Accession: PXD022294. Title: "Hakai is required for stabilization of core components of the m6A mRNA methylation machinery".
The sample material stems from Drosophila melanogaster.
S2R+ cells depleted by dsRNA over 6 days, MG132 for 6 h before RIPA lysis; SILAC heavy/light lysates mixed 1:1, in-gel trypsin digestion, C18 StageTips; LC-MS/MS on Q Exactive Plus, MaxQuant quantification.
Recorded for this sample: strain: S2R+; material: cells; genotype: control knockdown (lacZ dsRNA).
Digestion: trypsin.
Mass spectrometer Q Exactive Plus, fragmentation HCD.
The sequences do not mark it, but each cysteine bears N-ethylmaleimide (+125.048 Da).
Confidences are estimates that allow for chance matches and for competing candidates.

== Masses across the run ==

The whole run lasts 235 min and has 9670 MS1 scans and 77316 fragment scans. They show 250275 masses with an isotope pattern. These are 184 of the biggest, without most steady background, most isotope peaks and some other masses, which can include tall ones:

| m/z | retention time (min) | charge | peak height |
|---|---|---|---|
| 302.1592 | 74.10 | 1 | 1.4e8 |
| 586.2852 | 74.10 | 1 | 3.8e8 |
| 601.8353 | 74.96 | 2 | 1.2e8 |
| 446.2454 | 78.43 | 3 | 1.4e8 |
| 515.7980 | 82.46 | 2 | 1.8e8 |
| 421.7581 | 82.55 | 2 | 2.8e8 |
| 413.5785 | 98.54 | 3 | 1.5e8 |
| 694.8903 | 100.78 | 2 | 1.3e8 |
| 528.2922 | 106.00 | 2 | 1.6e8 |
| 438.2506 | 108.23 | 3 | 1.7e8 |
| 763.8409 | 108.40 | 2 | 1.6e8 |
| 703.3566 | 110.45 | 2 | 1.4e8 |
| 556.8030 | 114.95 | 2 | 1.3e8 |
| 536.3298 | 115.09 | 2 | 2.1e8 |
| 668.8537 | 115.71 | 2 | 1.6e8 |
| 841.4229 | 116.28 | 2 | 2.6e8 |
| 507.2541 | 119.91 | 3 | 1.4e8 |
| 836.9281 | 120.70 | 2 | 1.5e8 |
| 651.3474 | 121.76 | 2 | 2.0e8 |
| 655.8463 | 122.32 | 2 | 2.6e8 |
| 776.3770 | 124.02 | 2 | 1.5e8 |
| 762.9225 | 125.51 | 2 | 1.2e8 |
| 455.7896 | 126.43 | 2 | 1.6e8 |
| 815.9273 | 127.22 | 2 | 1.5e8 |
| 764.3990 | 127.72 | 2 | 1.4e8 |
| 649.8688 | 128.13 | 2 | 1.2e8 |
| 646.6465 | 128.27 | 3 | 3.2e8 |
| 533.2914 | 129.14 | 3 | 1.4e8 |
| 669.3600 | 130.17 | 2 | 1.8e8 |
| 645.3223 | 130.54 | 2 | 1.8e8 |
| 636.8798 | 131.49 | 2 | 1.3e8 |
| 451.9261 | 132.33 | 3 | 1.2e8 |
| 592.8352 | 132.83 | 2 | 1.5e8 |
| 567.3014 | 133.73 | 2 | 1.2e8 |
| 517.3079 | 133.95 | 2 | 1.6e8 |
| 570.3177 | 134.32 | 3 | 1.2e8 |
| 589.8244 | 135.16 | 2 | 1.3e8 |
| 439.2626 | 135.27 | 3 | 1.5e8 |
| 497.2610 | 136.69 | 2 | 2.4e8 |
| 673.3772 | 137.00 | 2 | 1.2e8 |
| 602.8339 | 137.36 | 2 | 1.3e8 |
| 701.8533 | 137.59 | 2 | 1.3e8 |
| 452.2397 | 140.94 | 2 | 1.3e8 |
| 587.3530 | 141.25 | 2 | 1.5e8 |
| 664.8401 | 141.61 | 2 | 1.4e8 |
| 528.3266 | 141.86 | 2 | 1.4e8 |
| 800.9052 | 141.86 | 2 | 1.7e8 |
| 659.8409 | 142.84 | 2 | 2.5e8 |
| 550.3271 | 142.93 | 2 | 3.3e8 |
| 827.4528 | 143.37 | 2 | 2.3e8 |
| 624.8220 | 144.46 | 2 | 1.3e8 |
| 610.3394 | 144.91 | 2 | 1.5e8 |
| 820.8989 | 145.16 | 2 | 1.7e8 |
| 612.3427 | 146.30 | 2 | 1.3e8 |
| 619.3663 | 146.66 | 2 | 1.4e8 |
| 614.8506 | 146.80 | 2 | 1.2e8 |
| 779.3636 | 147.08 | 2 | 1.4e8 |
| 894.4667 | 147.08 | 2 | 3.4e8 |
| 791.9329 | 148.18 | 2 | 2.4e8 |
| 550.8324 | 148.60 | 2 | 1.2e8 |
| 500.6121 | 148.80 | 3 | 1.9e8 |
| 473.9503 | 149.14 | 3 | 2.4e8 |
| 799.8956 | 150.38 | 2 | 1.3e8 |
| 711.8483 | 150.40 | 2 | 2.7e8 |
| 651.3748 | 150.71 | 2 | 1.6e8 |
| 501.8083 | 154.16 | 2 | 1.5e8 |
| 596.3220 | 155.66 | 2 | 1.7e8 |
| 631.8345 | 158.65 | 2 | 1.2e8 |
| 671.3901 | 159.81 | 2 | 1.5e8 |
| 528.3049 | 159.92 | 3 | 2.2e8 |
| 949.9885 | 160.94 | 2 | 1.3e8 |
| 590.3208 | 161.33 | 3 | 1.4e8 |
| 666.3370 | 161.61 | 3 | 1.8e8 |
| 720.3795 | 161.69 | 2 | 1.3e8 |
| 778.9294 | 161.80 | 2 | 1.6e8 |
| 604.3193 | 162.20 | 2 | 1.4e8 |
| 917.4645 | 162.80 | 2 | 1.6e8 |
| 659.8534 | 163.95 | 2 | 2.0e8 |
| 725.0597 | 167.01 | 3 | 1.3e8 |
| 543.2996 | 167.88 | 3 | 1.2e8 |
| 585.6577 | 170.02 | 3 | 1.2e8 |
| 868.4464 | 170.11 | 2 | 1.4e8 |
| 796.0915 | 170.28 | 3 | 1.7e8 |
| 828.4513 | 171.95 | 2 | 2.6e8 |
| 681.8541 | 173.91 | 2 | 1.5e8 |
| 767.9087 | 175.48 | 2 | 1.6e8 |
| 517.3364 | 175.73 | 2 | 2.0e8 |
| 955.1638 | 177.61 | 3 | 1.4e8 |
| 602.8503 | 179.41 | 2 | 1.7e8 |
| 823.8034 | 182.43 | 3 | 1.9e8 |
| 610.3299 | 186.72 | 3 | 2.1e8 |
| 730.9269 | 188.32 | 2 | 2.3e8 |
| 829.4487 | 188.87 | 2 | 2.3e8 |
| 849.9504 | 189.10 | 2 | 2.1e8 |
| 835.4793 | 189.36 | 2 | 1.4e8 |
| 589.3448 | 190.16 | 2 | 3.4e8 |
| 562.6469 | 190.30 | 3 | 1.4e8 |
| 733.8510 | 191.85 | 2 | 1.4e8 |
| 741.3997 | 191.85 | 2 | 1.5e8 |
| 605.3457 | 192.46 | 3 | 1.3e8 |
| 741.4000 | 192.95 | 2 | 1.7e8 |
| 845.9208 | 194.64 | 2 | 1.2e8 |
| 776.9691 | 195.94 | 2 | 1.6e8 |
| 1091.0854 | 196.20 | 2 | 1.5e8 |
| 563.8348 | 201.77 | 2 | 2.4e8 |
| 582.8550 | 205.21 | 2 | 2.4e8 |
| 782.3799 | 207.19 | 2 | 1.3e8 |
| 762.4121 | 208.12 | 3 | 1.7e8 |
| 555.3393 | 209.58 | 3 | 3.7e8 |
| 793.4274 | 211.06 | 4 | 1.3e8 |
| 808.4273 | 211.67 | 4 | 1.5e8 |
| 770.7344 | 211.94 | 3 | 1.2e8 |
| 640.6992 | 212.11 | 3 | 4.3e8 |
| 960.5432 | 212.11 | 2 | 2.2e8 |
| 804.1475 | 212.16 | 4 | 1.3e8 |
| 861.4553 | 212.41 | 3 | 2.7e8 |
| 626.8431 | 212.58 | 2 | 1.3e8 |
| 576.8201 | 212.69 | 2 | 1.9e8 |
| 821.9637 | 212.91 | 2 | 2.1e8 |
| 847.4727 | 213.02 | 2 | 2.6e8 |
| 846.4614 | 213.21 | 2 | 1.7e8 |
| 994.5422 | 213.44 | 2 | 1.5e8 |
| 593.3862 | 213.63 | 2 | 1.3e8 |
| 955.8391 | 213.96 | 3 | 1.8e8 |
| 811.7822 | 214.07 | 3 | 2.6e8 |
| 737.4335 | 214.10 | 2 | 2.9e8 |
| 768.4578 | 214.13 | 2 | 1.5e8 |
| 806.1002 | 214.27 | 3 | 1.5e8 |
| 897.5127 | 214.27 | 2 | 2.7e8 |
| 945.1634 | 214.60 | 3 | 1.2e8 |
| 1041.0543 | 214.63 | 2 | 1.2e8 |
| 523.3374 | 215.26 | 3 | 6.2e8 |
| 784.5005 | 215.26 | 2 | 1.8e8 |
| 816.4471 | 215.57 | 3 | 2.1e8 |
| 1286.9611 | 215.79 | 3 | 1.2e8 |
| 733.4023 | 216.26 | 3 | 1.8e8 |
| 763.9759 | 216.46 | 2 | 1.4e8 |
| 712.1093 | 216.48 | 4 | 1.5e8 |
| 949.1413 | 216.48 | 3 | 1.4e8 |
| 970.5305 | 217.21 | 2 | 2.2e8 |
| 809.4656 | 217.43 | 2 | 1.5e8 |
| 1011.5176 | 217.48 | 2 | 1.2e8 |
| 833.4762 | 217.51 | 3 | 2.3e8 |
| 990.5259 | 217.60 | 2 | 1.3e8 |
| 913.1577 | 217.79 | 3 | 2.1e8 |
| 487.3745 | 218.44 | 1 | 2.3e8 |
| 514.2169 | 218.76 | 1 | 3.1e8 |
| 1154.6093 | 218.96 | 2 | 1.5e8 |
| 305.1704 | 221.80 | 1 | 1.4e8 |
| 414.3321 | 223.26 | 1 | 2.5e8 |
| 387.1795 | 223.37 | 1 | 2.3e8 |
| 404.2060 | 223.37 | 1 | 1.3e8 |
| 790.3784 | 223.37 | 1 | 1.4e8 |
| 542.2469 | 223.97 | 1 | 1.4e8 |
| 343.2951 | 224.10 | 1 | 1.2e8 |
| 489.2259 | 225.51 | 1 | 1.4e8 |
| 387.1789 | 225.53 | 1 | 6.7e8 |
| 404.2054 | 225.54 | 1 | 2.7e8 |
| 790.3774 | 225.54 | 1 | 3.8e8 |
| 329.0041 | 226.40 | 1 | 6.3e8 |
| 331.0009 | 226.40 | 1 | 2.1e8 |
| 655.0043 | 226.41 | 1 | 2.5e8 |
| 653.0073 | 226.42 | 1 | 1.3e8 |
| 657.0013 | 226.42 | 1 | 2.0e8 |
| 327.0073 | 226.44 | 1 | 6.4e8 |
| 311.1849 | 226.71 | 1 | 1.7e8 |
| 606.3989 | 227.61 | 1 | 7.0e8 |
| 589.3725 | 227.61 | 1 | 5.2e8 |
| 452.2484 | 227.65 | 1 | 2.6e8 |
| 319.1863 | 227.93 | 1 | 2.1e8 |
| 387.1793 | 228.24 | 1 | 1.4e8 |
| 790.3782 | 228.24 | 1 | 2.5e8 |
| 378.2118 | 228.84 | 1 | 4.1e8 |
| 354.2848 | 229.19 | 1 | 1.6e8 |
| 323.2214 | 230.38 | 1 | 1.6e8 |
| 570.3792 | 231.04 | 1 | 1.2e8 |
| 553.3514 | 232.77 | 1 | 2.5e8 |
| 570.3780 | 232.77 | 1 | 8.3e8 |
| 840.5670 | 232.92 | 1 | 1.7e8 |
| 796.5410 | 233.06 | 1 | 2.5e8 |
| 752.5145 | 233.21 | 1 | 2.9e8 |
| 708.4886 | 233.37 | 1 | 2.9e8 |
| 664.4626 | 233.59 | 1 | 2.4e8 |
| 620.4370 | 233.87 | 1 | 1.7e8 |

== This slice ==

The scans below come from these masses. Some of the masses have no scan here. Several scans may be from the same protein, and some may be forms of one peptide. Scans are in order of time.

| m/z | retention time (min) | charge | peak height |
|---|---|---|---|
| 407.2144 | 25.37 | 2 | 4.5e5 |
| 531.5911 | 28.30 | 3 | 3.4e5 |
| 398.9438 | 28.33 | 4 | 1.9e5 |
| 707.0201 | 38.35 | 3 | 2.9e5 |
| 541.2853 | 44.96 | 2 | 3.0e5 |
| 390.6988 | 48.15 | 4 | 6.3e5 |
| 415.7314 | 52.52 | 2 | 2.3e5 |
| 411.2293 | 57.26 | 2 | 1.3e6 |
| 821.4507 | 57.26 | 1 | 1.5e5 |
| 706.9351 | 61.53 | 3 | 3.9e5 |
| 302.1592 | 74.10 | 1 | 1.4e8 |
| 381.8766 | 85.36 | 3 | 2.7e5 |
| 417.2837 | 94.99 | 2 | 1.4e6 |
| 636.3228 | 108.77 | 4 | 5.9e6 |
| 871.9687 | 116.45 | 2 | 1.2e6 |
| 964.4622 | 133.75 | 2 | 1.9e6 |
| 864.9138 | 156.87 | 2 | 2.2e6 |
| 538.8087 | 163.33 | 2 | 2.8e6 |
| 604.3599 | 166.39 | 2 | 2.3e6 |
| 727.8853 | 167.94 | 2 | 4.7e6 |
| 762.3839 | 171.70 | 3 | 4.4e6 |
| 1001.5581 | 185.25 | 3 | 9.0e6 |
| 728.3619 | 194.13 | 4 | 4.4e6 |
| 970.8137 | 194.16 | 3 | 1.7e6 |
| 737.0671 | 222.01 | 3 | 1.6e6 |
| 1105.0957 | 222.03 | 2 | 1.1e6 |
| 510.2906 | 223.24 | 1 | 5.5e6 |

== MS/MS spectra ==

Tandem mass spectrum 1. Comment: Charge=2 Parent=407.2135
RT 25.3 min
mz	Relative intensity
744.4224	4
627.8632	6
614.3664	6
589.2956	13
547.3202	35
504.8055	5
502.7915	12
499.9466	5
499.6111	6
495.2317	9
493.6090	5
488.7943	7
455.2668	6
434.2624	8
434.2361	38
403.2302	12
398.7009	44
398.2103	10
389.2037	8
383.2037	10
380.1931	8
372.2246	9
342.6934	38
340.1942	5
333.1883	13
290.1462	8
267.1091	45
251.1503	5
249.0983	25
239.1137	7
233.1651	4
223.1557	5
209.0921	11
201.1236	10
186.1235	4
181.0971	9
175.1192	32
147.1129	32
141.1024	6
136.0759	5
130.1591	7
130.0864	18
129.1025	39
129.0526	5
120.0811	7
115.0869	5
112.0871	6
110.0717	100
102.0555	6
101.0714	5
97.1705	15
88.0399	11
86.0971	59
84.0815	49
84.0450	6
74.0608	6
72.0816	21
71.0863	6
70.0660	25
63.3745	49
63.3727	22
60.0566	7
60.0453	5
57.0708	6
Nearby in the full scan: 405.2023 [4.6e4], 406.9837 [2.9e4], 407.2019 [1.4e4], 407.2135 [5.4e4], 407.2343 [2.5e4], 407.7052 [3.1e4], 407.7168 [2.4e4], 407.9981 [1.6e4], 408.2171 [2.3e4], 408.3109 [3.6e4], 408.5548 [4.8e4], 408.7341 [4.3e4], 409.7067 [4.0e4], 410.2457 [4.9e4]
Fragment annotation: 60.05 = S immonium, 74.06 = T immonium, 86.10 = L/I immonium, 102.06 = a1, 110.07 = H immonium, 112.09 = R-NH3 immonium, 175.12 = y1, 223.16 = internal-HL-CO, 239.11 = a2, 249.10 = b2-H2O, 251.15 = internal-HL, 267.11 = b2, 333.19 = y3, 342.69 = y6++, 380.19 = b3, 398.21 = precursor-H2O++, 398.70 = precursor-NH3++, 434.24 = y4, 547.32 = y5
Interpretation: [Acetyl]-SHLTGTR
Probability: 80%
From: Integrator complex subunit 7 (defl, Q9VT41), if the peptide is right

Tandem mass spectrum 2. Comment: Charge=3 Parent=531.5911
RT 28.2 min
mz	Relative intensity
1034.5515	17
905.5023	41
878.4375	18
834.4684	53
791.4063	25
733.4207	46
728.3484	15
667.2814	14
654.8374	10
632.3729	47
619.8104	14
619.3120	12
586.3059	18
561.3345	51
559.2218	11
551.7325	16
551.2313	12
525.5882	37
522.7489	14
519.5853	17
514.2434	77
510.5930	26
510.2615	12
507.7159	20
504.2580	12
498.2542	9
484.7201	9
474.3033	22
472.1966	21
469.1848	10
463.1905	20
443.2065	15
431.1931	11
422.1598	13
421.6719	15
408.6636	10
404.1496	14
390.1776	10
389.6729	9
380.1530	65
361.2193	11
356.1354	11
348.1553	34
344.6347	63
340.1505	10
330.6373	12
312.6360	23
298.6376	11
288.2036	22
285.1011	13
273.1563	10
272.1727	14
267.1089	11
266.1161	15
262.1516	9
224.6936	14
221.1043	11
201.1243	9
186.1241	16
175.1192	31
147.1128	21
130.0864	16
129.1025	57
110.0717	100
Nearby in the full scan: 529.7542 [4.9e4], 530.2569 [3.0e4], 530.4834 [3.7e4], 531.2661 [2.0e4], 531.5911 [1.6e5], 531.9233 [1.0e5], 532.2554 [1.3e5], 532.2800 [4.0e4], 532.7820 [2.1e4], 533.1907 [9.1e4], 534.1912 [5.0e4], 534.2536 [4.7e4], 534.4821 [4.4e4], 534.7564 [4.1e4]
Fragment annotation: 110.07 = H immonium, 175.12 = y1, 201.12 = internal-SL, 221.10 = b2-CH4SO, 262.15 = y2, 267.11 = internal-HE, 285.10 = b2, 344.63 = b5++, 361.22 = y3, 380.15 = b6++, 404.15 = b3-H2O, 421.67 = b7-H2O++, 422.16 = b3, 472.20 = b8-H2O++, 474.30 = y4, 507.72 = b9-H2O++, 510.26 = precursor-CH4SO+++, 525.59 = precursor-H2O+++, 551.23 = b10-H2O++, 551.73 = b10-H2O++ isotope, 559.22 = b4, 561.33 = y5, 586.31 = y11++, 632.37 = y6, 654.84 = y12++, 728.35 = y13++, 733.42 = y7, 834.47 = y8, 905.50 = y9, 1034.55 = y10
Interpretation: HM[Oxidation]HHEATTASLVSR
Probability: 99%
From: Integrator complex subunit 7 (defl, Q9VT41)

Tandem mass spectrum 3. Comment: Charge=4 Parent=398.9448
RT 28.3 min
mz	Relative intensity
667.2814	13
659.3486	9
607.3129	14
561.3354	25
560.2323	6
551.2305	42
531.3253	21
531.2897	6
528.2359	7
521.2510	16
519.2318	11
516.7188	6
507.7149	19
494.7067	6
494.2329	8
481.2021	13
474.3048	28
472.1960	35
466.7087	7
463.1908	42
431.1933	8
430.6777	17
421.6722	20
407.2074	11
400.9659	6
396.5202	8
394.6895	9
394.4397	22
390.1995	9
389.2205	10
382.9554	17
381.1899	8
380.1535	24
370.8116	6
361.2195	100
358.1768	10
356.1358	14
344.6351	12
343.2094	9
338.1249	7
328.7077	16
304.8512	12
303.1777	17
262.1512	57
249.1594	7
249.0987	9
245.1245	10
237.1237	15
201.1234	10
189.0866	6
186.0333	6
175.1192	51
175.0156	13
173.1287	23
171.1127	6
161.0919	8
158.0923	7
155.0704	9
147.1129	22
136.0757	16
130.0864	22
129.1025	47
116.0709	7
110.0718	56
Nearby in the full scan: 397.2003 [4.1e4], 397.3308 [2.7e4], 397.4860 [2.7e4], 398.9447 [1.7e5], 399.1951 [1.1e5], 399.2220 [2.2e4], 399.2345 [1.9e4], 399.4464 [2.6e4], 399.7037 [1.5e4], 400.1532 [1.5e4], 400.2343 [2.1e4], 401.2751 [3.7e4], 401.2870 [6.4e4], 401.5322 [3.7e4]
Same neutral mass as scan 2, at another charge and at about the same time. Recurring here: scan 2's b5++, b6++, y1, y2, y3, y4 and y5.
Fragment annotation: 110.07 = H immonium, 158.09 = y1-NH3, 173.13 = internal-SL-CO, 175.12 = y1, 201.12 = internal-SL, 245.12 = y2-NH3, 262.15 = y2, 343.21 = y3-H2O, 344.64 = b5++, 361.22 = y3, 380.15 = b6++, 394.44 = precursor-H2O++++, 394.69 = precursor-NH3++++, 421.67 = b7-H2O++, 430.68 = b7++, 472.20 = b8-H2O++, 474.30 = y4, 481.20 = b8++, 507.71 = b9-H2O++, 516.72 = b9++, 551.23 = b10-H2O++, 560.23 = b10++, 561.34 = y5
Interpretation: HM[Oxidation]HHEATTASLVSR
Probability: 99%
From: Integrator complex subunit 7 (defl, Q9VT41)

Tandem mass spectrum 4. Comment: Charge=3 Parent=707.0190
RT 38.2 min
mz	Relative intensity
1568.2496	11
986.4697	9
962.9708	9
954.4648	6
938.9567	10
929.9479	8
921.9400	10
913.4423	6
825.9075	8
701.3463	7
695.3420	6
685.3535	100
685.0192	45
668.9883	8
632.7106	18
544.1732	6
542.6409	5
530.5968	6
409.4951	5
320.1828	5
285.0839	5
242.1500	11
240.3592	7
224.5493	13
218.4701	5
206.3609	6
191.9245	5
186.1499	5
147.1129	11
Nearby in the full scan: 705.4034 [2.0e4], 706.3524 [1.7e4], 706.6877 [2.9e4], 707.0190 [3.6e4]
Fragment annotation: nothing assigned
Interpretation: unidentified

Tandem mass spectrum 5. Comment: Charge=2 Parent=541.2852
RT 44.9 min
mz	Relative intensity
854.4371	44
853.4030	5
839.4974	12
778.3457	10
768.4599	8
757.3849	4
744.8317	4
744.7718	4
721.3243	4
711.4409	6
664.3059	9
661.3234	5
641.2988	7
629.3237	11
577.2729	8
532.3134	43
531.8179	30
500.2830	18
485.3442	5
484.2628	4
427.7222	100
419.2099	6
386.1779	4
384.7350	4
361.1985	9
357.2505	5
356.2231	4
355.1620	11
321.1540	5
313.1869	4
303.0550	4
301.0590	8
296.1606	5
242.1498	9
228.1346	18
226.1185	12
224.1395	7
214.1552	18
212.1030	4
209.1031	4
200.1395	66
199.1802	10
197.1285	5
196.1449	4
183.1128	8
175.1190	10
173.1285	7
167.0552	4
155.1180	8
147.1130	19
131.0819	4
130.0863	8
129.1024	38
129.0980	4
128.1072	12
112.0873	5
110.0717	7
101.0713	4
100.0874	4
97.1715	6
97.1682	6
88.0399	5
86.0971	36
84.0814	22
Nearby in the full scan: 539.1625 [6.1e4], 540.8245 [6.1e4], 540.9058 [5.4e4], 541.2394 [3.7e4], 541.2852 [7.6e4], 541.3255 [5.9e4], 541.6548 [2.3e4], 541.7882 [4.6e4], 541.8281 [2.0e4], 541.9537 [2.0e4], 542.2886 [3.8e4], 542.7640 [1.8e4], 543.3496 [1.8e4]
Fragment annotation: 84.08 = K-NH3 immonium, 86.10 = L/I immonium, 101.07 = Q immonium, 129.10 = y1-H2O, 130.09 = y1-NH3, 147.11 = y1, 200.14 = a2, 226.12 = internal-PQ, 228.13 = b2, 355.16 = internal-PQE, 419.21 = y8-NH3++, 427.72 = y8++, 484.26 = y9++, 500.28 = y5, 629.32 = y6, 757.38 = y7, 854.44 = y8
Interpretation: NLPQEPANAK
Probability: 95%
From: Integrator complex subunit 7 (defl, Q9VT41)

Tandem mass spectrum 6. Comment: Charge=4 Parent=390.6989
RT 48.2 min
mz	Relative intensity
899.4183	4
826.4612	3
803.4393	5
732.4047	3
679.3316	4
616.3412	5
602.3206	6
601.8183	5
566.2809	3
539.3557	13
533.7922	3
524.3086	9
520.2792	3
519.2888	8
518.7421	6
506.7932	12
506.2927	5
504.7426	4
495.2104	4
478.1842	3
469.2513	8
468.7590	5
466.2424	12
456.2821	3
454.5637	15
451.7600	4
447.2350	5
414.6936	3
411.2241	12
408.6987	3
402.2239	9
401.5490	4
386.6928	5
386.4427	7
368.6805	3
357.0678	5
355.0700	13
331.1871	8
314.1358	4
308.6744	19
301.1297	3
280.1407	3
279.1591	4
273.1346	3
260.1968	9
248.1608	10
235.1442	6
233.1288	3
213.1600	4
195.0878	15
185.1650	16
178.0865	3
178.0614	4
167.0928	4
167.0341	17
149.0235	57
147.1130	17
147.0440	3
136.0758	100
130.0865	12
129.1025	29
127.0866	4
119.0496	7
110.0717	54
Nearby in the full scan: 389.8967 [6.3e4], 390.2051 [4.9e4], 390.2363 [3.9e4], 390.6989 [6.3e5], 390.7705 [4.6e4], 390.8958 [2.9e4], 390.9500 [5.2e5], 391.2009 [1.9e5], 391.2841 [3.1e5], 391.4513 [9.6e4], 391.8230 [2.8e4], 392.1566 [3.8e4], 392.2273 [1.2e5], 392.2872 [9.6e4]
Fragment annotation: 110.07 = H immonium, 129.10 = y1-H2O, 130.09 = y1-NH3, 136.08 = Y immonium, 147.11 = y1, 167.09 = internal-GH-CO, 195.09 = internal-GH, 248.16 = y2, 273.13 = internal-HY-CO, 280.14 = internal-AAH, 301.13 = internal-HY, 331.19 = y5++, 386.44 = precursor-NH3++++, 386.69 = precursor-NH3++++ isotope, 401.55 = y10+++, 402.22 = y7++, 411.22 = y3, 414.69 = b7++, 447.24 = y11+++, 451.76 = y8++, 466.24 = y12+++, 495.21 = b4, 506.29 = y4-H2O, 518.74 = b9++, 524.31 = y4, 566.28 = b10-H2O++, 601.82 = y10++, 602.32 = y10++ isotope, 732.40 = y6, 803.44 = y7, 899.42 = b8
Interpretation: YGHHYVAAHIYTK
Probability: 99%
From: Integrator complex subunit 7 (defl, Q9VT41)

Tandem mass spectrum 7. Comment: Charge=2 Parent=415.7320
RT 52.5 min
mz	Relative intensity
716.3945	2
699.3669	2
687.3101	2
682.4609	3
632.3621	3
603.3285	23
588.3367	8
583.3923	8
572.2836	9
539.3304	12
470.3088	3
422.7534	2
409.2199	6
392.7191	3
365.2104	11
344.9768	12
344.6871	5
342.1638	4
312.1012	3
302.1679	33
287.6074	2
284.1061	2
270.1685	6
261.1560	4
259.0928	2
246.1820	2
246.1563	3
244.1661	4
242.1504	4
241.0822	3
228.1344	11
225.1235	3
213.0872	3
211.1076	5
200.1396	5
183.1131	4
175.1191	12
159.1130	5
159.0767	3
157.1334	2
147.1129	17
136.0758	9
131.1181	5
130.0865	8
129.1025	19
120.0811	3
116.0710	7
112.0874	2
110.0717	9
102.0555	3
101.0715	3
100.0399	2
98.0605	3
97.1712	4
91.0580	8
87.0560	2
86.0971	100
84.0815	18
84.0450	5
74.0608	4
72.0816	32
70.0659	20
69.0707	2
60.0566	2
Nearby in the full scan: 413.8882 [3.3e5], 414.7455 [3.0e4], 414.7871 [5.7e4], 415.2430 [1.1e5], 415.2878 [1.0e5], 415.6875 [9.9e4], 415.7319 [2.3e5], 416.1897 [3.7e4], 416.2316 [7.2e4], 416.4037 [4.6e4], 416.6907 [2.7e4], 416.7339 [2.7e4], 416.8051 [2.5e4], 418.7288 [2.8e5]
Fragment annotation: nothing assigned
Interpretation: no peptide assigned

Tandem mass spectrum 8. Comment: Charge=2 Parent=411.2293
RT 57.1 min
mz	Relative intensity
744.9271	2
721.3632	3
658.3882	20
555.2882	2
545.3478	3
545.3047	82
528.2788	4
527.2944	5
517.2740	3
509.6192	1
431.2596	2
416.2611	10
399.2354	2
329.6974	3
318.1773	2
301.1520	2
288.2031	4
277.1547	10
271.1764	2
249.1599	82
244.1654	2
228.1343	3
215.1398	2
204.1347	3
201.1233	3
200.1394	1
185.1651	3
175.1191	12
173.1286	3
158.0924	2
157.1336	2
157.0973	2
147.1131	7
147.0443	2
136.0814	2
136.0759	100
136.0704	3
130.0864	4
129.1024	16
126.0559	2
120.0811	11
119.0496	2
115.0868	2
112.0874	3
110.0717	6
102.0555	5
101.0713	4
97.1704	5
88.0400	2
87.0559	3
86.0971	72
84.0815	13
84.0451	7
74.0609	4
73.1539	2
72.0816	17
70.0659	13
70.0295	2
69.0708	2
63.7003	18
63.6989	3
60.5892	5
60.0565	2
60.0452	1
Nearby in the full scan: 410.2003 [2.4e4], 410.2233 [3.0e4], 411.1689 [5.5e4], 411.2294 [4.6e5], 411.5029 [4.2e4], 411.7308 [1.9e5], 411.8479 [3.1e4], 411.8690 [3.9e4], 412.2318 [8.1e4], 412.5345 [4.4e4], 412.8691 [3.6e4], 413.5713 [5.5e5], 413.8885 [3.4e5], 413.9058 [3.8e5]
Fragment annotation: 84.08 = K-NH3 immonium, 86.10 = L/I immonium, 87.06 = N immonium, 129.10 = y1-H2O, 130.09 = y1-NH3, 136.08 = Y immonium, 147.11 = y1, 200.14 = internal-IN-CO, 204.13 = y2, 228.13 = internal-IN, 249.16 = a2, 277.15 = b2, 301.15 = y3-NH3, 318.18 = y3, 329.70 = y6++, 431.26 = y4, 528.28 = y5-NH3, 545.30 = y5, 658.39 = y6
Interpretation: YINLNGK
Probability: 99%
From: Heterogeneous nuclear ribonucleoprotein 27C (Hrb27C, P48809)

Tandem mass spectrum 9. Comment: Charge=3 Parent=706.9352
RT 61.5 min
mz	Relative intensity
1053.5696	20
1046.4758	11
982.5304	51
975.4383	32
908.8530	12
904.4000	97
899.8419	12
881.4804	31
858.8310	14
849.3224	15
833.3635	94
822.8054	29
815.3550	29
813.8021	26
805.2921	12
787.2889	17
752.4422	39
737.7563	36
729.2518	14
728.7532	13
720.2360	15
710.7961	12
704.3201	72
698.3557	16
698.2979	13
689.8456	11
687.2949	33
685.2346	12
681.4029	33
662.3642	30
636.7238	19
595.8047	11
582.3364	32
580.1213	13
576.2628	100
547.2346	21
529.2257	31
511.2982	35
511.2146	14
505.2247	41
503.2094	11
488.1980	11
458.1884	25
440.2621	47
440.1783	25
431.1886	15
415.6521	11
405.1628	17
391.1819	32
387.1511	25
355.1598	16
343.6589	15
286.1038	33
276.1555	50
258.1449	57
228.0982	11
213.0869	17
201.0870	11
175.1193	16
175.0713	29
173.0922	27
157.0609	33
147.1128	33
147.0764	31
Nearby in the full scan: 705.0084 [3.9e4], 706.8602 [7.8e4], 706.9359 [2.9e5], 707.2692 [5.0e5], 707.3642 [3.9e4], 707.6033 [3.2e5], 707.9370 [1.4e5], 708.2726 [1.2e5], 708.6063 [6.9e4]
Fragment annotation: nothing assigned
Interpretation: none found

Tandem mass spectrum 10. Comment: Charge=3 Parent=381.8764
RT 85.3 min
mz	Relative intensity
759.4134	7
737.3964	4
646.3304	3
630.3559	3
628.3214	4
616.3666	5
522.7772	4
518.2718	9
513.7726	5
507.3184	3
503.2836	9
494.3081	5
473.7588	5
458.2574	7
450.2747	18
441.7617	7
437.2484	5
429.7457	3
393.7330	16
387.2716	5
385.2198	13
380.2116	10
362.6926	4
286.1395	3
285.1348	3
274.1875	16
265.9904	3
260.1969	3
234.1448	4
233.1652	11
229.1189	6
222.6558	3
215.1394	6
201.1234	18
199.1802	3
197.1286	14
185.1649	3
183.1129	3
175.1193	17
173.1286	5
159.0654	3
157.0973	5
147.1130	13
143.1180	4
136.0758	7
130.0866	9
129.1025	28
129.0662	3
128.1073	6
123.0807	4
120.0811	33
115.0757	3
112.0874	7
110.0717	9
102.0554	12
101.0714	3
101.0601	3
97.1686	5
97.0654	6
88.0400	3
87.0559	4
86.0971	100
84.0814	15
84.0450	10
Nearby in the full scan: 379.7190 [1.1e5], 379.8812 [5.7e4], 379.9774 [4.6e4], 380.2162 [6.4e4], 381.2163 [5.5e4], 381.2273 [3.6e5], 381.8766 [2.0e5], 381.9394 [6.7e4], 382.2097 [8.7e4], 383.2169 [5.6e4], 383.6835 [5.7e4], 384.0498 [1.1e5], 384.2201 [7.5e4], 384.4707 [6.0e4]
Fragment annotation: 84.05 = E-H2O immonium, 84.08 = K-NH3 immonium, 86.10 = L/I immonium, 101.07 = Q immonium, 102.06 = E immonium, 110.07 = H immonium, 120.08 = F immonium, 129.10 = y1-H2O, 130.09 = y1-NH3, 147.11 = y1, 157.10 = internal-GV, 201.12 = a2, 229.12 = b2, 234.14 = y2, 285.13 = internal-HF, 286.14 = b3, 380.21 = y6++, 429.75 = y7++, 458.26 = y8++, 513.77 = y9-H2O++, 518.27 = y4, 522.78 = y9++, 628.32 = y5-H2O, 646.33 = y5, 759.41 = y6
Interpretation: VEGVLQHFSK
Probability: 99%
From: Integrator complex subunit 7 (defl, Q9VT41)

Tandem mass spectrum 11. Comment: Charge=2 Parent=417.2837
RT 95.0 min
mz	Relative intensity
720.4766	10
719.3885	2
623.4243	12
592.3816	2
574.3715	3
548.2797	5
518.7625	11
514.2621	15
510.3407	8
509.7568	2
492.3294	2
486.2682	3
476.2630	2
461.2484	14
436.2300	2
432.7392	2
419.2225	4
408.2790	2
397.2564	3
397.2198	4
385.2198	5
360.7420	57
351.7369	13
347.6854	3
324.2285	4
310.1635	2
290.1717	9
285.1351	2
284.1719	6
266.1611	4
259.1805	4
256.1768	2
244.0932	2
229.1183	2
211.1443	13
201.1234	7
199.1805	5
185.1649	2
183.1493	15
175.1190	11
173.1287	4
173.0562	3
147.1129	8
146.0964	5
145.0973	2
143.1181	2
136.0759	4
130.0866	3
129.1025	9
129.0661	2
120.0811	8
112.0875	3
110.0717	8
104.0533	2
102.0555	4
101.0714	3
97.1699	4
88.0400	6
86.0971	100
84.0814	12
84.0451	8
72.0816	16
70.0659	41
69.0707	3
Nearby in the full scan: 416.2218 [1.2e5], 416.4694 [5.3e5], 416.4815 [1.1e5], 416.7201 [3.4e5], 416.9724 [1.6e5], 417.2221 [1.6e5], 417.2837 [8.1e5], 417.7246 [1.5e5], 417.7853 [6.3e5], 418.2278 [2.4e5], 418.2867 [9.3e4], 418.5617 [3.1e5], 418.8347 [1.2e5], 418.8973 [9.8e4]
Fragment annotation: 70.07 = P immonium, 84.08 = K-NH3 immonium, 86.10 = L/I immonium, 110.07 = H immonium, 129.10 = y1-H2O, 130.09 = y1-NH3, 147.11 = y1, 183.15 = a2, 211.14 = b2, 266.16 = y2-H2O, 284.17 = y2, 324.23 = b3, 360.74 = y6++, 397.26 = y3, 408.28 = precursor-H2O++, 492.33 = y4-H2O, 510.34 = y4, 574.37 = internal-PLILH, 623.42 = y5, 720.48 = y6
Interpretation: LPLILHK
Probability: 99%
From: Integrator complex subunit 7 (defl, Q9VT41)

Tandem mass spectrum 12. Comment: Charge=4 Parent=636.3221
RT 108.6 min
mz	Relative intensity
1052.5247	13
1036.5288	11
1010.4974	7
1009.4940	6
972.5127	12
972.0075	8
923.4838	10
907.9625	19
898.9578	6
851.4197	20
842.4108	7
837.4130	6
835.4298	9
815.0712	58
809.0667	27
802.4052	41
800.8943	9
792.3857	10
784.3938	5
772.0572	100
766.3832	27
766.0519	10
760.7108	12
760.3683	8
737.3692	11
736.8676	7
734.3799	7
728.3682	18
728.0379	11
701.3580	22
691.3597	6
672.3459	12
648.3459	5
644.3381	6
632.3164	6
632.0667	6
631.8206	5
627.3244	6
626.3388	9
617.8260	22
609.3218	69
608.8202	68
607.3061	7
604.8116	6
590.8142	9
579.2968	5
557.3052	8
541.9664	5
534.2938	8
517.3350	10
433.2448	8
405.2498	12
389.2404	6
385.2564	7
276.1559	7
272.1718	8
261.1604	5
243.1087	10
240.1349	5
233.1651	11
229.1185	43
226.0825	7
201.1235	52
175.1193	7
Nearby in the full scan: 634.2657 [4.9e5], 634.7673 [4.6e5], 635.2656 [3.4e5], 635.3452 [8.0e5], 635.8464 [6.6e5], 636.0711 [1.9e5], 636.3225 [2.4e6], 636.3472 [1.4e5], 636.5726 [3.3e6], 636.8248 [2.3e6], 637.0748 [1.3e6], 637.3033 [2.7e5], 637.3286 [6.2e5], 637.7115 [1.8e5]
Fragment annotation: nothing assigned
Interpretation: unassigned

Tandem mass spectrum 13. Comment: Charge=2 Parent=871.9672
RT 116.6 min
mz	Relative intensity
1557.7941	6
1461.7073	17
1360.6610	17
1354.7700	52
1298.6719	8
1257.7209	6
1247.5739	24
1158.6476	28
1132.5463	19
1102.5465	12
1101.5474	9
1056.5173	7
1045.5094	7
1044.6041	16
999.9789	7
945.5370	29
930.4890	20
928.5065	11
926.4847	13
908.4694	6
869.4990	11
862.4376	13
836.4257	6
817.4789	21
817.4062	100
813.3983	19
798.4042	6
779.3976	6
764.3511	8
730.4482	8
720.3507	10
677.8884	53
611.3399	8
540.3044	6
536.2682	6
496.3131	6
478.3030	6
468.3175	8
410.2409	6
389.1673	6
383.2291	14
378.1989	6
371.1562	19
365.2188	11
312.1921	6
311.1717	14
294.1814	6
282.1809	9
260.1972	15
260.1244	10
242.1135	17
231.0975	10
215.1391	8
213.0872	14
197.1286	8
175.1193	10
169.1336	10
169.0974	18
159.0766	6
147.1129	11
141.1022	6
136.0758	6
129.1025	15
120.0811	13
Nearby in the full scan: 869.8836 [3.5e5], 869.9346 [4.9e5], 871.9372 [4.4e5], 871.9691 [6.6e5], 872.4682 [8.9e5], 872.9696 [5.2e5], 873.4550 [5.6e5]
Fragment annotation: 129.10 = y1-H2O, 147.11 = y1, 159.08 = b2, 242.11 = b3-H2O, 260.12 = b3, 260.20 = y2, 311.17 = internal-PVN, 371.16 = b4-H2O, 389.17 = b4, 410.24 = internal-PVNV, 677.89 = y13++, 730.45 = y7, 798.40 = b8, 817.48 = y8, 928.51 = y9-NH3, 945.54 = y9, 1044.60 = y10, 1158.65 = y11, 1257.72 = y12, 1354.77 = y13
Interpretation: SATEPVNVQSGSNLVIK
Probability: 99%
From: Integrator complex subunit 7 (defl, Q9VT41)
Further peaks fit a co-eluting peptide: APLTLDSDLPPSSAGSSK [z=2] - 169.10 = b2, 282.18 = b3, 378.20 = y4, 383.23 = b4, 496.31 = b5, 536.27 = y6, 611.34 = b6, 720.35 = y8, 813.40 = b8, 817.41 = y9, 926.48 = b9, 930.49 = y10, 1132.55 = y12, 1247.57 = y13, 1360.66 = y14, 1461.71 = y15

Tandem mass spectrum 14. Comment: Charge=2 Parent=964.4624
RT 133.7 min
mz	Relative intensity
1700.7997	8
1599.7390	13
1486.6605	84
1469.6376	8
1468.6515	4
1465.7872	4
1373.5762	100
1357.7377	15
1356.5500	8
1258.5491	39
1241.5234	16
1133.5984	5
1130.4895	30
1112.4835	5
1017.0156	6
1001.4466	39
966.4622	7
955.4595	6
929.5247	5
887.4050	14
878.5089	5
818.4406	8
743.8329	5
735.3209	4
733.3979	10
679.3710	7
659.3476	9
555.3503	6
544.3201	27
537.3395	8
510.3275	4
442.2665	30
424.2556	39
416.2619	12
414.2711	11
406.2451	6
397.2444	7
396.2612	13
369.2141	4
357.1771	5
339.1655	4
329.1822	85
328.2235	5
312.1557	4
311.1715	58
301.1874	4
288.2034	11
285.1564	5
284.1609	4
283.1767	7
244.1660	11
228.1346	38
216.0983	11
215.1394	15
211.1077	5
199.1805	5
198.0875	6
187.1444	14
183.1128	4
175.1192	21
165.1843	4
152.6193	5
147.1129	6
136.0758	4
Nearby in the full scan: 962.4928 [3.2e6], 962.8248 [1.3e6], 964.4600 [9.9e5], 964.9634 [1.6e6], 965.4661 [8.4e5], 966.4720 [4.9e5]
Fragment annotation: 175.12 = y1, 187.14 = internal-TI-CO, 198.09 = internal-NT-H2O, 211.11 = b2-NH3, 215.14 = internal-TI, 216.10 = internal-NT, 228.13 = b2, 288.20 = y2, 301.19 = a3, 311.17 = b3-H2O, 312.16 = b3-NH3, 328.22 = internal-TII, 329.18 = b3, 357.18 = internal-IDQ, 414.27 = a4, 416.26 = y3, 424.26 = b4-H2O, 442.27 = b4, 537.34 = b5-H2O, 544.32 = y4, 555.35 = b5, 659.35 = y5, 735.32 = y11-NH3++, 743.83 = y11++, 887.41 = y6, 955.46 = precursor-H2O++, 1001.45 = y7, 1112.48 = y8-H2O, 1130.49 = y8, 1241.52 = y9-NH3, 1258.55 = y9, 1356.55 = y10-NH3, 1373.58 = y10, 1468.65 = y11-H2O, 1469.64 = y11-NH3, 1486.66 = y11, 1599.74 = y12, 1700.80 = y13
Interpretation: LNTIIDQENCDQQLR
Probability: 99%
From: Integrator complex subunit 7 (defl, Q9VT41)

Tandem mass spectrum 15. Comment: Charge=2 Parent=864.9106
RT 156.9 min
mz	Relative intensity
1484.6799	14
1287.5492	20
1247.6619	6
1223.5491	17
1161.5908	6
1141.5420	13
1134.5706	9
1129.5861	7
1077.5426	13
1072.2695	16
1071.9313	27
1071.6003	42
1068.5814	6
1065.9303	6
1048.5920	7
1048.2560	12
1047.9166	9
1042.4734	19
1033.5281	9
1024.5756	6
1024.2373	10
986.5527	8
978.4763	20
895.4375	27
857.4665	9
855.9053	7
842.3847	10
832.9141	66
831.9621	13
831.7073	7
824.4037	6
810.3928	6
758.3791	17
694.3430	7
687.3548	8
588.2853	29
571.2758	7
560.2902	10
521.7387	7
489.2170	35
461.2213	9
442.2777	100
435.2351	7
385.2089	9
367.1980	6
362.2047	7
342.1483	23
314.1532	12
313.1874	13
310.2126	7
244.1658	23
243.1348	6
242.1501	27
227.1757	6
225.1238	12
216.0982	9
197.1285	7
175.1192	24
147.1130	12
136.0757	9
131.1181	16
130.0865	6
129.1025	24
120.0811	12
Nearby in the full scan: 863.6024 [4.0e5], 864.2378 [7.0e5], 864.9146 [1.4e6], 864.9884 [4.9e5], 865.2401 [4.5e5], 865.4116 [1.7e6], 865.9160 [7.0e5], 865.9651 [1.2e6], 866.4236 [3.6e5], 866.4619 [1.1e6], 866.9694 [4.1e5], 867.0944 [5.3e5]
Fragment annotation: 120.08 = F immonium, 175.12 = y1, 314.15 = a2, 342.15 = b2, 442.28 = y4, 461.22 = a3, 489.22 = b3, 521.74 = y9++, 560.29 = a4, 571.28 = y10++, 588.29 = b4, 687.35 = b5, 694.34 = y12++, 758.38 = y7, 832.91 = precursor-CH4SO++, 855.91 = precursor-H2O++, 895.44 = y8, 978.48 = y9-CH4SO, 1042.47 = y9, 1077.54 = y10-CH4SO, 1141.54 = y10, 1223.55 = b10-CH4SO, 1287.55 = b10
Interpretation: CIFVVM[Oxidation]HSNDPVAR
Probability: 99%
From: Integrator complex subunit 7 (defl, Q9VT41)

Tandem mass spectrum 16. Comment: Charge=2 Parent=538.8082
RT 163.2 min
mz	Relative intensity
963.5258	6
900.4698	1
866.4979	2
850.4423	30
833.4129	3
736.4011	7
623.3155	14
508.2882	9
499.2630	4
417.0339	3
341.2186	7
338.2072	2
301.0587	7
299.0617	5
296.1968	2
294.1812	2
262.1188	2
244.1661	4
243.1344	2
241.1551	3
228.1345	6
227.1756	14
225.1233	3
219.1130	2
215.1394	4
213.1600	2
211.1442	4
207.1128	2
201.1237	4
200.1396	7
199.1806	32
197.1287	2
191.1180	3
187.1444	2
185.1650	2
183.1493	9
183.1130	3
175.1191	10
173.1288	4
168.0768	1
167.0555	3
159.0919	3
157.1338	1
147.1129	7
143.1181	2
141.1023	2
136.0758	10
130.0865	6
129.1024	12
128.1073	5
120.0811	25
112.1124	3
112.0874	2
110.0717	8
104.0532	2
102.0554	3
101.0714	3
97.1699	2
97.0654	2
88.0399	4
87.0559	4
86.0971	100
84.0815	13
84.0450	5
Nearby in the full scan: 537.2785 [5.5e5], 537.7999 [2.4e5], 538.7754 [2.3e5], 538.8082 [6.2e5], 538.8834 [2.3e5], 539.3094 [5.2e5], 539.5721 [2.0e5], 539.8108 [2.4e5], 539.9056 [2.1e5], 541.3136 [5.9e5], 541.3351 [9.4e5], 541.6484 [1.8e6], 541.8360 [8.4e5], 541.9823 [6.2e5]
Fragment annotation: 86.10 = L/I immonium, 87.06 = N immonium, 88.04 = D immonium, 112.09 = R-NH3 immonium, 120.08 = F immonium, 175.12 = y1, 199.18 = a2, 200.14 = internal-LN-CO, 227.18 = b2, 228.13 = internal-LN, 341.22 = b3, 508.29 = y4, 623.32 = y5, 736.40 = y6, 833.41 = y7-NH3, 850.44 = y7, 963.53 = y8
Interpretation: ILNIDSFVR
Probability: 99%
From: Integrator complex subunit 7 (defl, Q9VT41)

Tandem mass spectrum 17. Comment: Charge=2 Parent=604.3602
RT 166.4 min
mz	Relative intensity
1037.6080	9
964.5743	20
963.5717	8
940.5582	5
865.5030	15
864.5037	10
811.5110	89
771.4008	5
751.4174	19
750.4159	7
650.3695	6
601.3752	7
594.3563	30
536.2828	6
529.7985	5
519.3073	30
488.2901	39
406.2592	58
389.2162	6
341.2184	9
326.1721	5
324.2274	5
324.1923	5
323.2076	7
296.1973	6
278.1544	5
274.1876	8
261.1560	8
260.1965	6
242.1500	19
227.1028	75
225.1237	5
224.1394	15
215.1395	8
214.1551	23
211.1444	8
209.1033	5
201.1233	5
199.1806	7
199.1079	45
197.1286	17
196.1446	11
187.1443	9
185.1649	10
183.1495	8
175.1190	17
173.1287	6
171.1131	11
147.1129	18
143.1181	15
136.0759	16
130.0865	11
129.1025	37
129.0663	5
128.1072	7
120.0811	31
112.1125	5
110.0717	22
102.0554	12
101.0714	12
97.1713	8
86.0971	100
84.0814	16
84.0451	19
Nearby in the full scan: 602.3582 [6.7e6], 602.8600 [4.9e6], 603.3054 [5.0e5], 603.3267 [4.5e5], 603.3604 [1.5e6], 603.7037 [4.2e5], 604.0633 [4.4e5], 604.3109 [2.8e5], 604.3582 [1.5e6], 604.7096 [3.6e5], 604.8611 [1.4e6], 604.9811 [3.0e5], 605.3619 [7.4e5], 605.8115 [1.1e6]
Fragment annotation: 84.05 = E-H2O immonium, 84.08 = K-NH3 immonium, 86.10 = L/I immonium, 102.06 = E immonium, 129.10 = y1-H2O, 130.09 = y1-NH3, 143.12 = a2, 147.11 = y1, 171.11 = b2, 278.15 = y2, 324.23 = internal-PLI, 406.26 = y7++, 488.29 = y4, 519.31 = y9++, 601.38 = y5, 811.51 = y7, 940.56 = y8, 1037.61 = y9
Interpretation: VAPEPLIPLMK
Probability: 99%
From: Integrator complex subunit 7 (defl, Q9VT41)

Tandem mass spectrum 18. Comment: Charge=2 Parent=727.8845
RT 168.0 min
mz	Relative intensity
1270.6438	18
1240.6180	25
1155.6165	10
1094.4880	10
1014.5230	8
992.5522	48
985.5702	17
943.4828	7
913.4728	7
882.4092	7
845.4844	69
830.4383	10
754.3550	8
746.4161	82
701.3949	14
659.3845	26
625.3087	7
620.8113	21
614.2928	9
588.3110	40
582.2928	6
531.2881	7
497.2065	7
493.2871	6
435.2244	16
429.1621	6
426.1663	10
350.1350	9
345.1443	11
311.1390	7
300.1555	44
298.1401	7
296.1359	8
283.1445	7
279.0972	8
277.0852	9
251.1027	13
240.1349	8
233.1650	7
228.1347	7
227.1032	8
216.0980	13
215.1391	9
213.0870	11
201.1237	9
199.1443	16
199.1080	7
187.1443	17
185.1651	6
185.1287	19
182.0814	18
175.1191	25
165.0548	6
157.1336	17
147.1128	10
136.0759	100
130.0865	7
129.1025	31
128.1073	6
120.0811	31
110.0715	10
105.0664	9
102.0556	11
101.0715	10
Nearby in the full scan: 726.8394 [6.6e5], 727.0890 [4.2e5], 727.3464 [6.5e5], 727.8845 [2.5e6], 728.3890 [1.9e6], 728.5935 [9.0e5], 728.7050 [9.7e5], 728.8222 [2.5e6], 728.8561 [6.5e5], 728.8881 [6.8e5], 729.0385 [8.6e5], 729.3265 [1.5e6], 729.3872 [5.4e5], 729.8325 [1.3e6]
Fragment annotation: 120.08 = F immonium, 136.08 = Y immonium, 157.13 = a2, 175.12 = y1, 185.13 = b2, 228.13 = internal-NL, 251.10 = internal-DY-CO, 279.10 = internal-DY, 283.14 = internal-YF-CO, 300.16 = b3, 311.14 = internal-YF, 350.14 = internal-ADY, 426.17 = internal-DYF, 497.21 = internal-ADYF, 659.38 = y6, 746.42 = y7, 845.48 = y8, 992.55 = y9, 1155.62 = y10, 1270.64 = y11
Interpretation: LADYFVSGSNLLR
Probability: 99%
From: Integrator complex subunit 7 (defl, Q9VT41)

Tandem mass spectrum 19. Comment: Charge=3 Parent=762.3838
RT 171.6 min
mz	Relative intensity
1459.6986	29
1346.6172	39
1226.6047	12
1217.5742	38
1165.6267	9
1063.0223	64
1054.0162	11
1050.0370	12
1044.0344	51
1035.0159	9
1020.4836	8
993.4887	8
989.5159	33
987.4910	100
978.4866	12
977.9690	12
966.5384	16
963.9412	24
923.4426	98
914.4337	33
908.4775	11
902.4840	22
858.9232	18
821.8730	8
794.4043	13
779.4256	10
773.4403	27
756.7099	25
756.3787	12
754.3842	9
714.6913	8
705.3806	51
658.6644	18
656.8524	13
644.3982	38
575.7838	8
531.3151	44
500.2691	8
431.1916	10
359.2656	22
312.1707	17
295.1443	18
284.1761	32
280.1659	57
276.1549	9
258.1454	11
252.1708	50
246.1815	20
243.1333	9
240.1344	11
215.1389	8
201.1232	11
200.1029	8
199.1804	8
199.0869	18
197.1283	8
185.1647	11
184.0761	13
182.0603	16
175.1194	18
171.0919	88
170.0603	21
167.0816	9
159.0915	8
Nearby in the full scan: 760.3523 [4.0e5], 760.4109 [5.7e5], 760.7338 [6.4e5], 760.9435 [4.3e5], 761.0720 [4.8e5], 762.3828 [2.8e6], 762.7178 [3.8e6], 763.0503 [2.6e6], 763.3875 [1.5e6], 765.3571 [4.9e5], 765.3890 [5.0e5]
Fragment annotation: nothing assigned
Interpretation: unidentified

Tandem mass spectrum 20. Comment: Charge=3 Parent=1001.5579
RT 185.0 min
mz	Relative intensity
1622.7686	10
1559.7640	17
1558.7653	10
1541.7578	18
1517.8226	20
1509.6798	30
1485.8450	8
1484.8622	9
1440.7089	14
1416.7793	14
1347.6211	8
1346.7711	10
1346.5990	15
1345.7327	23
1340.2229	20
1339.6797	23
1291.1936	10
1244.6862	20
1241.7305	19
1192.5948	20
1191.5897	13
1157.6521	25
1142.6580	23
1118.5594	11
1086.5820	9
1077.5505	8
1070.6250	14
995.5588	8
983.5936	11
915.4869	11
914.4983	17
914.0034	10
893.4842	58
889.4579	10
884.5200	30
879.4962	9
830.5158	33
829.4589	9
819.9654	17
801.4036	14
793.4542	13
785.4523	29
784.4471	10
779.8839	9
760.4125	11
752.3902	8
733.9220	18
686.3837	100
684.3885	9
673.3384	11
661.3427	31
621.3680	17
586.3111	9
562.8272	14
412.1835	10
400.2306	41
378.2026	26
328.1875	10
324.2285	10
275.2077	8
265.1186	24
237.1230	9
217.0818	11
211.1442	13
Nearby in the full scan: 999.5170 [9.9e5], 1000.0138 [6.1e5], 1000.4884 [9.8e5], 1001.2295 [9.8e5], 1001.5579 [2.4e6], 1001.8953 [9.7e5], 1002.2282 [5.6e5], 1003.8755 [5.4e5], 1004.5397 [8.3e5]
Fragment annotation: nothing assigned
Interpretation: no confident match
A peptide near this m/z would explain some peaks: LPLPPGLAAPGSAVGSVTATSSSVVVPGAADKK [z=3] - 211.14 = b2, 275.21 = y2, 324.23 = b3, 686.38 = y7, 785.45 = y8, 830.52 = b9, 884.52 = y9, 983.59 = y10, 1070.63 = y11, 1142.66 = b13, 1157.65 = y12, 1241.73 = b14, 1244.69 = y13, 1345.73 = y14, 1517.82 = y16

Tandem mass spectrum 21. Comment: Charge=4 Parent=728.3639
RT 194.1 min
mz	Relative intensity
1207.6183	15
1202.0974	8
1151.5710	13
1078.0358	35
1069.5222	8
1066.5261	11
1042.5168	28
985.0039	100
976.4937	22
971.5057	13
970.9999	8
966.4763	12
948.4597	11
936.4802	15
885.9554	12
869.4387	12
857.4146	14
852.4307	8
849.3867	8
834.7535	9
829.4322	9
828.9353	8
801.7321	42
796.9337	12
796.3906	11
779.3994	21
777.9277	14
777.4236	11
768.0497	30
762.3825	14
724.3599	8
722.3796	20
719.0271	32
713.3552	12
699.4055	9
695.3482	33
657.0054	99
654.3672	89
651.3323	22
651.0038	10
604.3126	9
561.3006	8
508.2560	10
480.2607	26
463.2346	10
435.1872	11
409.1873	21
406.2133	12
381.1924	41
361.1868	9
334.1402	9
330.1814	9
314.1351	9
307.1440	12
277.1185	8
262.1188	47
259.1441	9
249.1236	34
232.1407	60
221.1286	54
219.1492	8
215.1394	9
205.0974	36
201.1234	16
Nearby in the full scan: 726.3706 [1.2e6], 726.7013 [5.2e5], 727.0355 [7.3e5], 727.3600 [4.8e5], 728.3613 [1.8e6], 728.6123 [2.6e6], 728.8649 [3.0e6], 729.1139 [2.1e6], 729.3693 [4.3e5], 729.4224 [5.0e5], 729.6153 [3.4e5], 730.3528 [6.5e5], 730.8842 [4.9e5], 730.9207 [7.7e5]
Fragment annotation: 201.12 = internal-VT, 205.10 = b2, 215.14 = internal-TL, 221.13 = internal-TF-CO, 232.14 = y2, 249.12 = internal-TF, 262.12 = b3, 314.14 = internal-DPT, 334.14 = internal-FAD, 381.19 = a4, 409.19 = b4, 435.19 = internal-TFAD, 480.26 = a5, 508.26 = b5, 561.30 = y5, 604.31 = y11++, 657.01 = y18+++, 695.35 = y19+++, 719.03 = y20+++, 722.38 = y13++, 768.05 = y21+++, 779.40 = y14++, 801.73 = y22+++, 828.94 = y15++, 829.43 = y15++ isotope, 834.75 = y23+++, 852.43 = y8, 885.96 = y16++, 936.48 = y17++, 948.46 = y9-H2O, 966.48 = y9, 976.49 = y18-NH3++, 985.00 = y18++, 1042.52 = y19++, 1069.52 = y20-NH3++, 1078.04 = y20++, 1151.57 = y21++, 1202.10 = y22++, 1207.62 = y11
Interpretation: GFGFVTFADPTNVNHVLQNGPHTLDGR
Probability: 99%
From: Heterogeneous nuclear ribonucleoprotein 27C (Hrb27C, P48809)

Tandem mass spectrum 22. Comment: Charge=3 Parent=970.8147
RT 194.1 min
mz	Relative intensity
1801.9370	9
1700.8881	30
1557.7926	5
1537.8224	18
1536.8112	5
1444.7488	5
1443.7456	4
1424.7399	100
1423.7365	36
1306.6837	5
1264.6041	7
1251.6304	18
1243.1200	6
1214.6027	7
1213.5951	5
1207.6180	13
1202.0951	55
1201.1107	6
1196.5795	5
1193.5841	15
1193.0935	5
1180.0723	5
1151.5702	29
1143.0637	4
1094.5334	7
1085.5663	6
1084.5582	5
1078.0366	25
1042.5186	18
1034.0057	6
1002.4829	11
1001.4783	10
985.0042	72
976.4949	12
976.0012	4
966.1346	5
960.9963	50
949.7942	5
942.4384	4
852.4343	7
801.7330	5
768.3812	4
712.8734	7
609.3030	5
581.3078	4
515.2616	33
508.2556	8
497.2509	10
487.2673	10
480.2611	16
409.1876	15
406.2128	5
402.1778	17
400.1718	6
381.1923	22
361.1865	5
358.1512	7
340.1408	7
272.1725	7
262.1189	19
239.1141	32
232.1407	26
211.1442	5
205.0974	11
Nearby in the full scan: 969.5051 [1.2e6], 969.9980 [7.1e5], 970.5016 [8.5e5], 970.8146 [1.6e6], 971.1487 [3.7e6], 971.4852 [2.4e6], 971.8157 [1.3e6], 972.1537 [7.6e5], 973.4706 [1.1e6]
The same neutral mass as scan 21, in a different charge state and at about the same time. Shared peaks include that scan's y2, y8, y11, y18++, y19++, y20++, y21++ and y22++.
Fragment annotation: 205.10 = b2, 232.14 = y2, 262.12 = b3, 381.19 = a4, 409.19 = b4, 480.26 = a5, 508.26 = b5, 581.31 = a6, 609.30 = b6, 852.43 = y8, 942.44 = b9, 976.00 = y18-H2O++, 976.49 = y18-NH3++, 985.00 = y18++, 1034.01 = y19-NH3++, 1042.52 = y19++, 1078.04 = y20++, 1094.53 = y10, 1143.06 = y21-NH3++, 1151.57 = y21++, 1193.09 = y22-H2O++, 1193.58 = y22-NH3++, 1202.10 = y22++, 1207.62 = y11, 1243.12 = y23-NH3++, 1251.63 = y23++, 1306.68 = y12, 1443.75 = y13, 1444.75 = y13 isotope, 1557.79 = y14
Interpretation: GFGFVTFADPTNVNHVLQNGPHTLDGR
Probability: 99%
From: Heterogeneous nuclear ribonucleoprotein 27C (Hrb27C, P48809)
Further peaks fit a co-eluting peptide: HTYLPLEVCNIVAGQR [z=2] - 239.11 = b2, 402.18 = b3, 515.26 = b4, 1084.56 = y9, 1213.60 = y10, 1423.74 = y12

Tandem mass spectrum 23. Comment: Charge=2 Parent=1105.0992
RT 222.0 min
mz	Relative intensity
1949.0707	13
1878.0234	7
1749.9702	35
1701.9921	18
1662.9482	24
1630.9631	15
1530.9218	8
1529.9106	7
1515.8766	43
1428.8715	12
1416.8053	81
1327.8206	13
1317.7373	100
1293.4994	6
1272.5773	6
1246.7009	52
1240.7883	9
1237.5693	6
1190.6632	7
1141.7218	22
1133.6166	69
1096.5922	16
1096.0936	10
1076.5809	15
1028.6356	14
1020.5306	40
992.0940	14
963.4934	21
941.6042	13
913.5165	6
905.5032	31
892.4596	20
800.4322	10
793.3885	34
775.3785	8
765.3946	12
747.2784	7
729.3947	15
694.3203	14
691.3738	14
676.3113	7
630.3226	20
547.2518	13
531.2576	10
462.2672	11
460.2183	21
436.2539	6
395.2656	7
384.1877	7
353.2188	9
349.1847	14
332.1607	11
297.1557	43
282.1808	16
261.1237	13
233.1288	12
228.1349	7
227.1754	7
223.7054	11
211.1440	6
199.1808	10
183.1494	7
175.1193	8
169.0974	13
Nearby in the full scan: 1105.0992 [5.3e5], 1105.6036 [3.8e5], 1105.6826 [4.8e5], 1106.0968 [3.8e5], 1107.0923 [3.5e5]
Fragment annotation: 169.10 = internal-PA, 175.12 = y1, 199.18 = internal-II-CO, 227.18 = internal-II, 233.13 = a2, 261.12 = b2, 297.16 = internal-PAQ, 332.16 = b3, 349.18 = y3, 384.19 = internal-PAQS, 460.22 = b4, 462.27 = y4, 531.26 = internal-PAQSF, 547.25 = b5, 630.32 = internal-PAQSFV, 676.31 = b6-H2O, 691.37 = y6, 694.32 = b6, 765.39 = a7, 775.38 = b7-H2O, 793.39 = b7, 892.46 = b8, 905.50 = y8, 963.49 = b9, 1020.53 = y9, 1076.58 = b10, 1096.09 = precursor-H2O++, 1096.59 = precursor-NH3++, 1133.62 = y10, 1246.70 = y11, 1317.74 = y12, 1416.81 = y13, 1515.88 = y14, 1662.95 = y15, 1749.97 = y16, 1878.02 = y17, 1949.07 = y18
Interpretation: YPAQSFVVAIIDTLTQLSSR
Probability: 99%
From: Integrator complex subunit 7 (defl, Q9VT41)

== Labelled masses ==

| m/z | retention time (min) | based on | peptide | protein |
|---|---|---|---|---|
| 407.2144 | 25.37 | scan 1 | [Acetyl]-SHLTGTR (uncertain) | defl, if the peptide is right |
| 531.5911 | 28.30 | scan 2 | HM[Oxidation]HHEATTASLVSR | defl |
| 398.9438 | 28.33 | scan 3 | HM[Oxidation]HHEATTASLVSR | defl |
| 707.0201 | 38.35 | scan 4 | not assigned | - |
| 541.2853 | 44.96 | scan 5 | NLPQEPANAK | defl |
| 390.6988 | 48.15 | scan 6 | YGHHYVAAHIYTK | defl |
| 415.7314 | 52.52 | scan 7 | not assigned | - |
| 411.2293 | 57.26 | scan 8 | YINLNGK | Hrb27C |
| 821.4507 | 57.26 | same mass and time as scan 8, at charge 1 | YINLNGK | Hrb27C |
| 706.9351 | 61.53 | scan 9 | not assigned | - |
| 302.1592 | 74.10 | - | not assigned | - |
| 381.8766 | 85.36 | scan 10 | VEGVLQHFSK | defl |
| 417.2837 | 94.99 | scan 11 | LPLILHK | defl |
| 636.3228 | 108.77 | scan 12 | not assigned | - |
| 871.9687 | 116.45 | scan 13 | SATEPVNVQSGSNLVIK | defl |
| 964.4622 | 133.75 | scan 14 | LNTIIDQENCDQQLR | defl |
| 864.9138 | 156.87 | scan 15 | CIFVVM[Oxidation]HSNDPVAR | defl |
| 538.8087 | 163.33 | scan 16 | ILNIDSFVR | defl |
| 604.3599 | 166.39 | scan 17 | VAPEPLIPLMK | defl |
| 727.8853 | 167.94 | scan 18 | LADYFVSGSNLLR | defl |
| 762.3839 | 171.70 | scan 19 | not assigned | - |
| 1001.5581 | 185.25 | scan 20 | not assigned | - |
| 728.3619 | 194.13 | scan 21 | GFGFVTFADPTNVNHVLQNGPHTLDGR | Hrb27C |
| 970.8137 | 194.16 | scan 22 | GFGFVTFADPTNVNHVLQNGPHTLDGR | Hrb27C |
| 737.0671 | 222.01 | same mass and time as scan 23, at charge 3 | YPAQSFVVAIIDTLTQLSSR | defl |
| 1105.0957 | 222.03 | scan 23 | YPAQSFVVAIIDTLTQLSSR | defl |
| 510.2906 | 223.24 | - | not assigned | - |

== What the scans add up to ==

- Scans 2, 3, 5, 6, 10, 11, 13, 14, 15, 16, 17, 18 and 23: 12 peptides of Integrator complex subunit 7 (defl, Q9VT41). These scans cover residues 70-82, 99-121, 205-218, 227-246, 498-519, 567-579, 623-633, 801-810 and 857-883 of its 1001 residues. Scan 1 may belong here too.
- Scans 8, 21 and 22: 2 peptides of Heterogeneous nuclear ribonucleoprotein 27C (Hrb27C, P48809). These scans cover residues 49-75 and 158-164 of its 421 residues.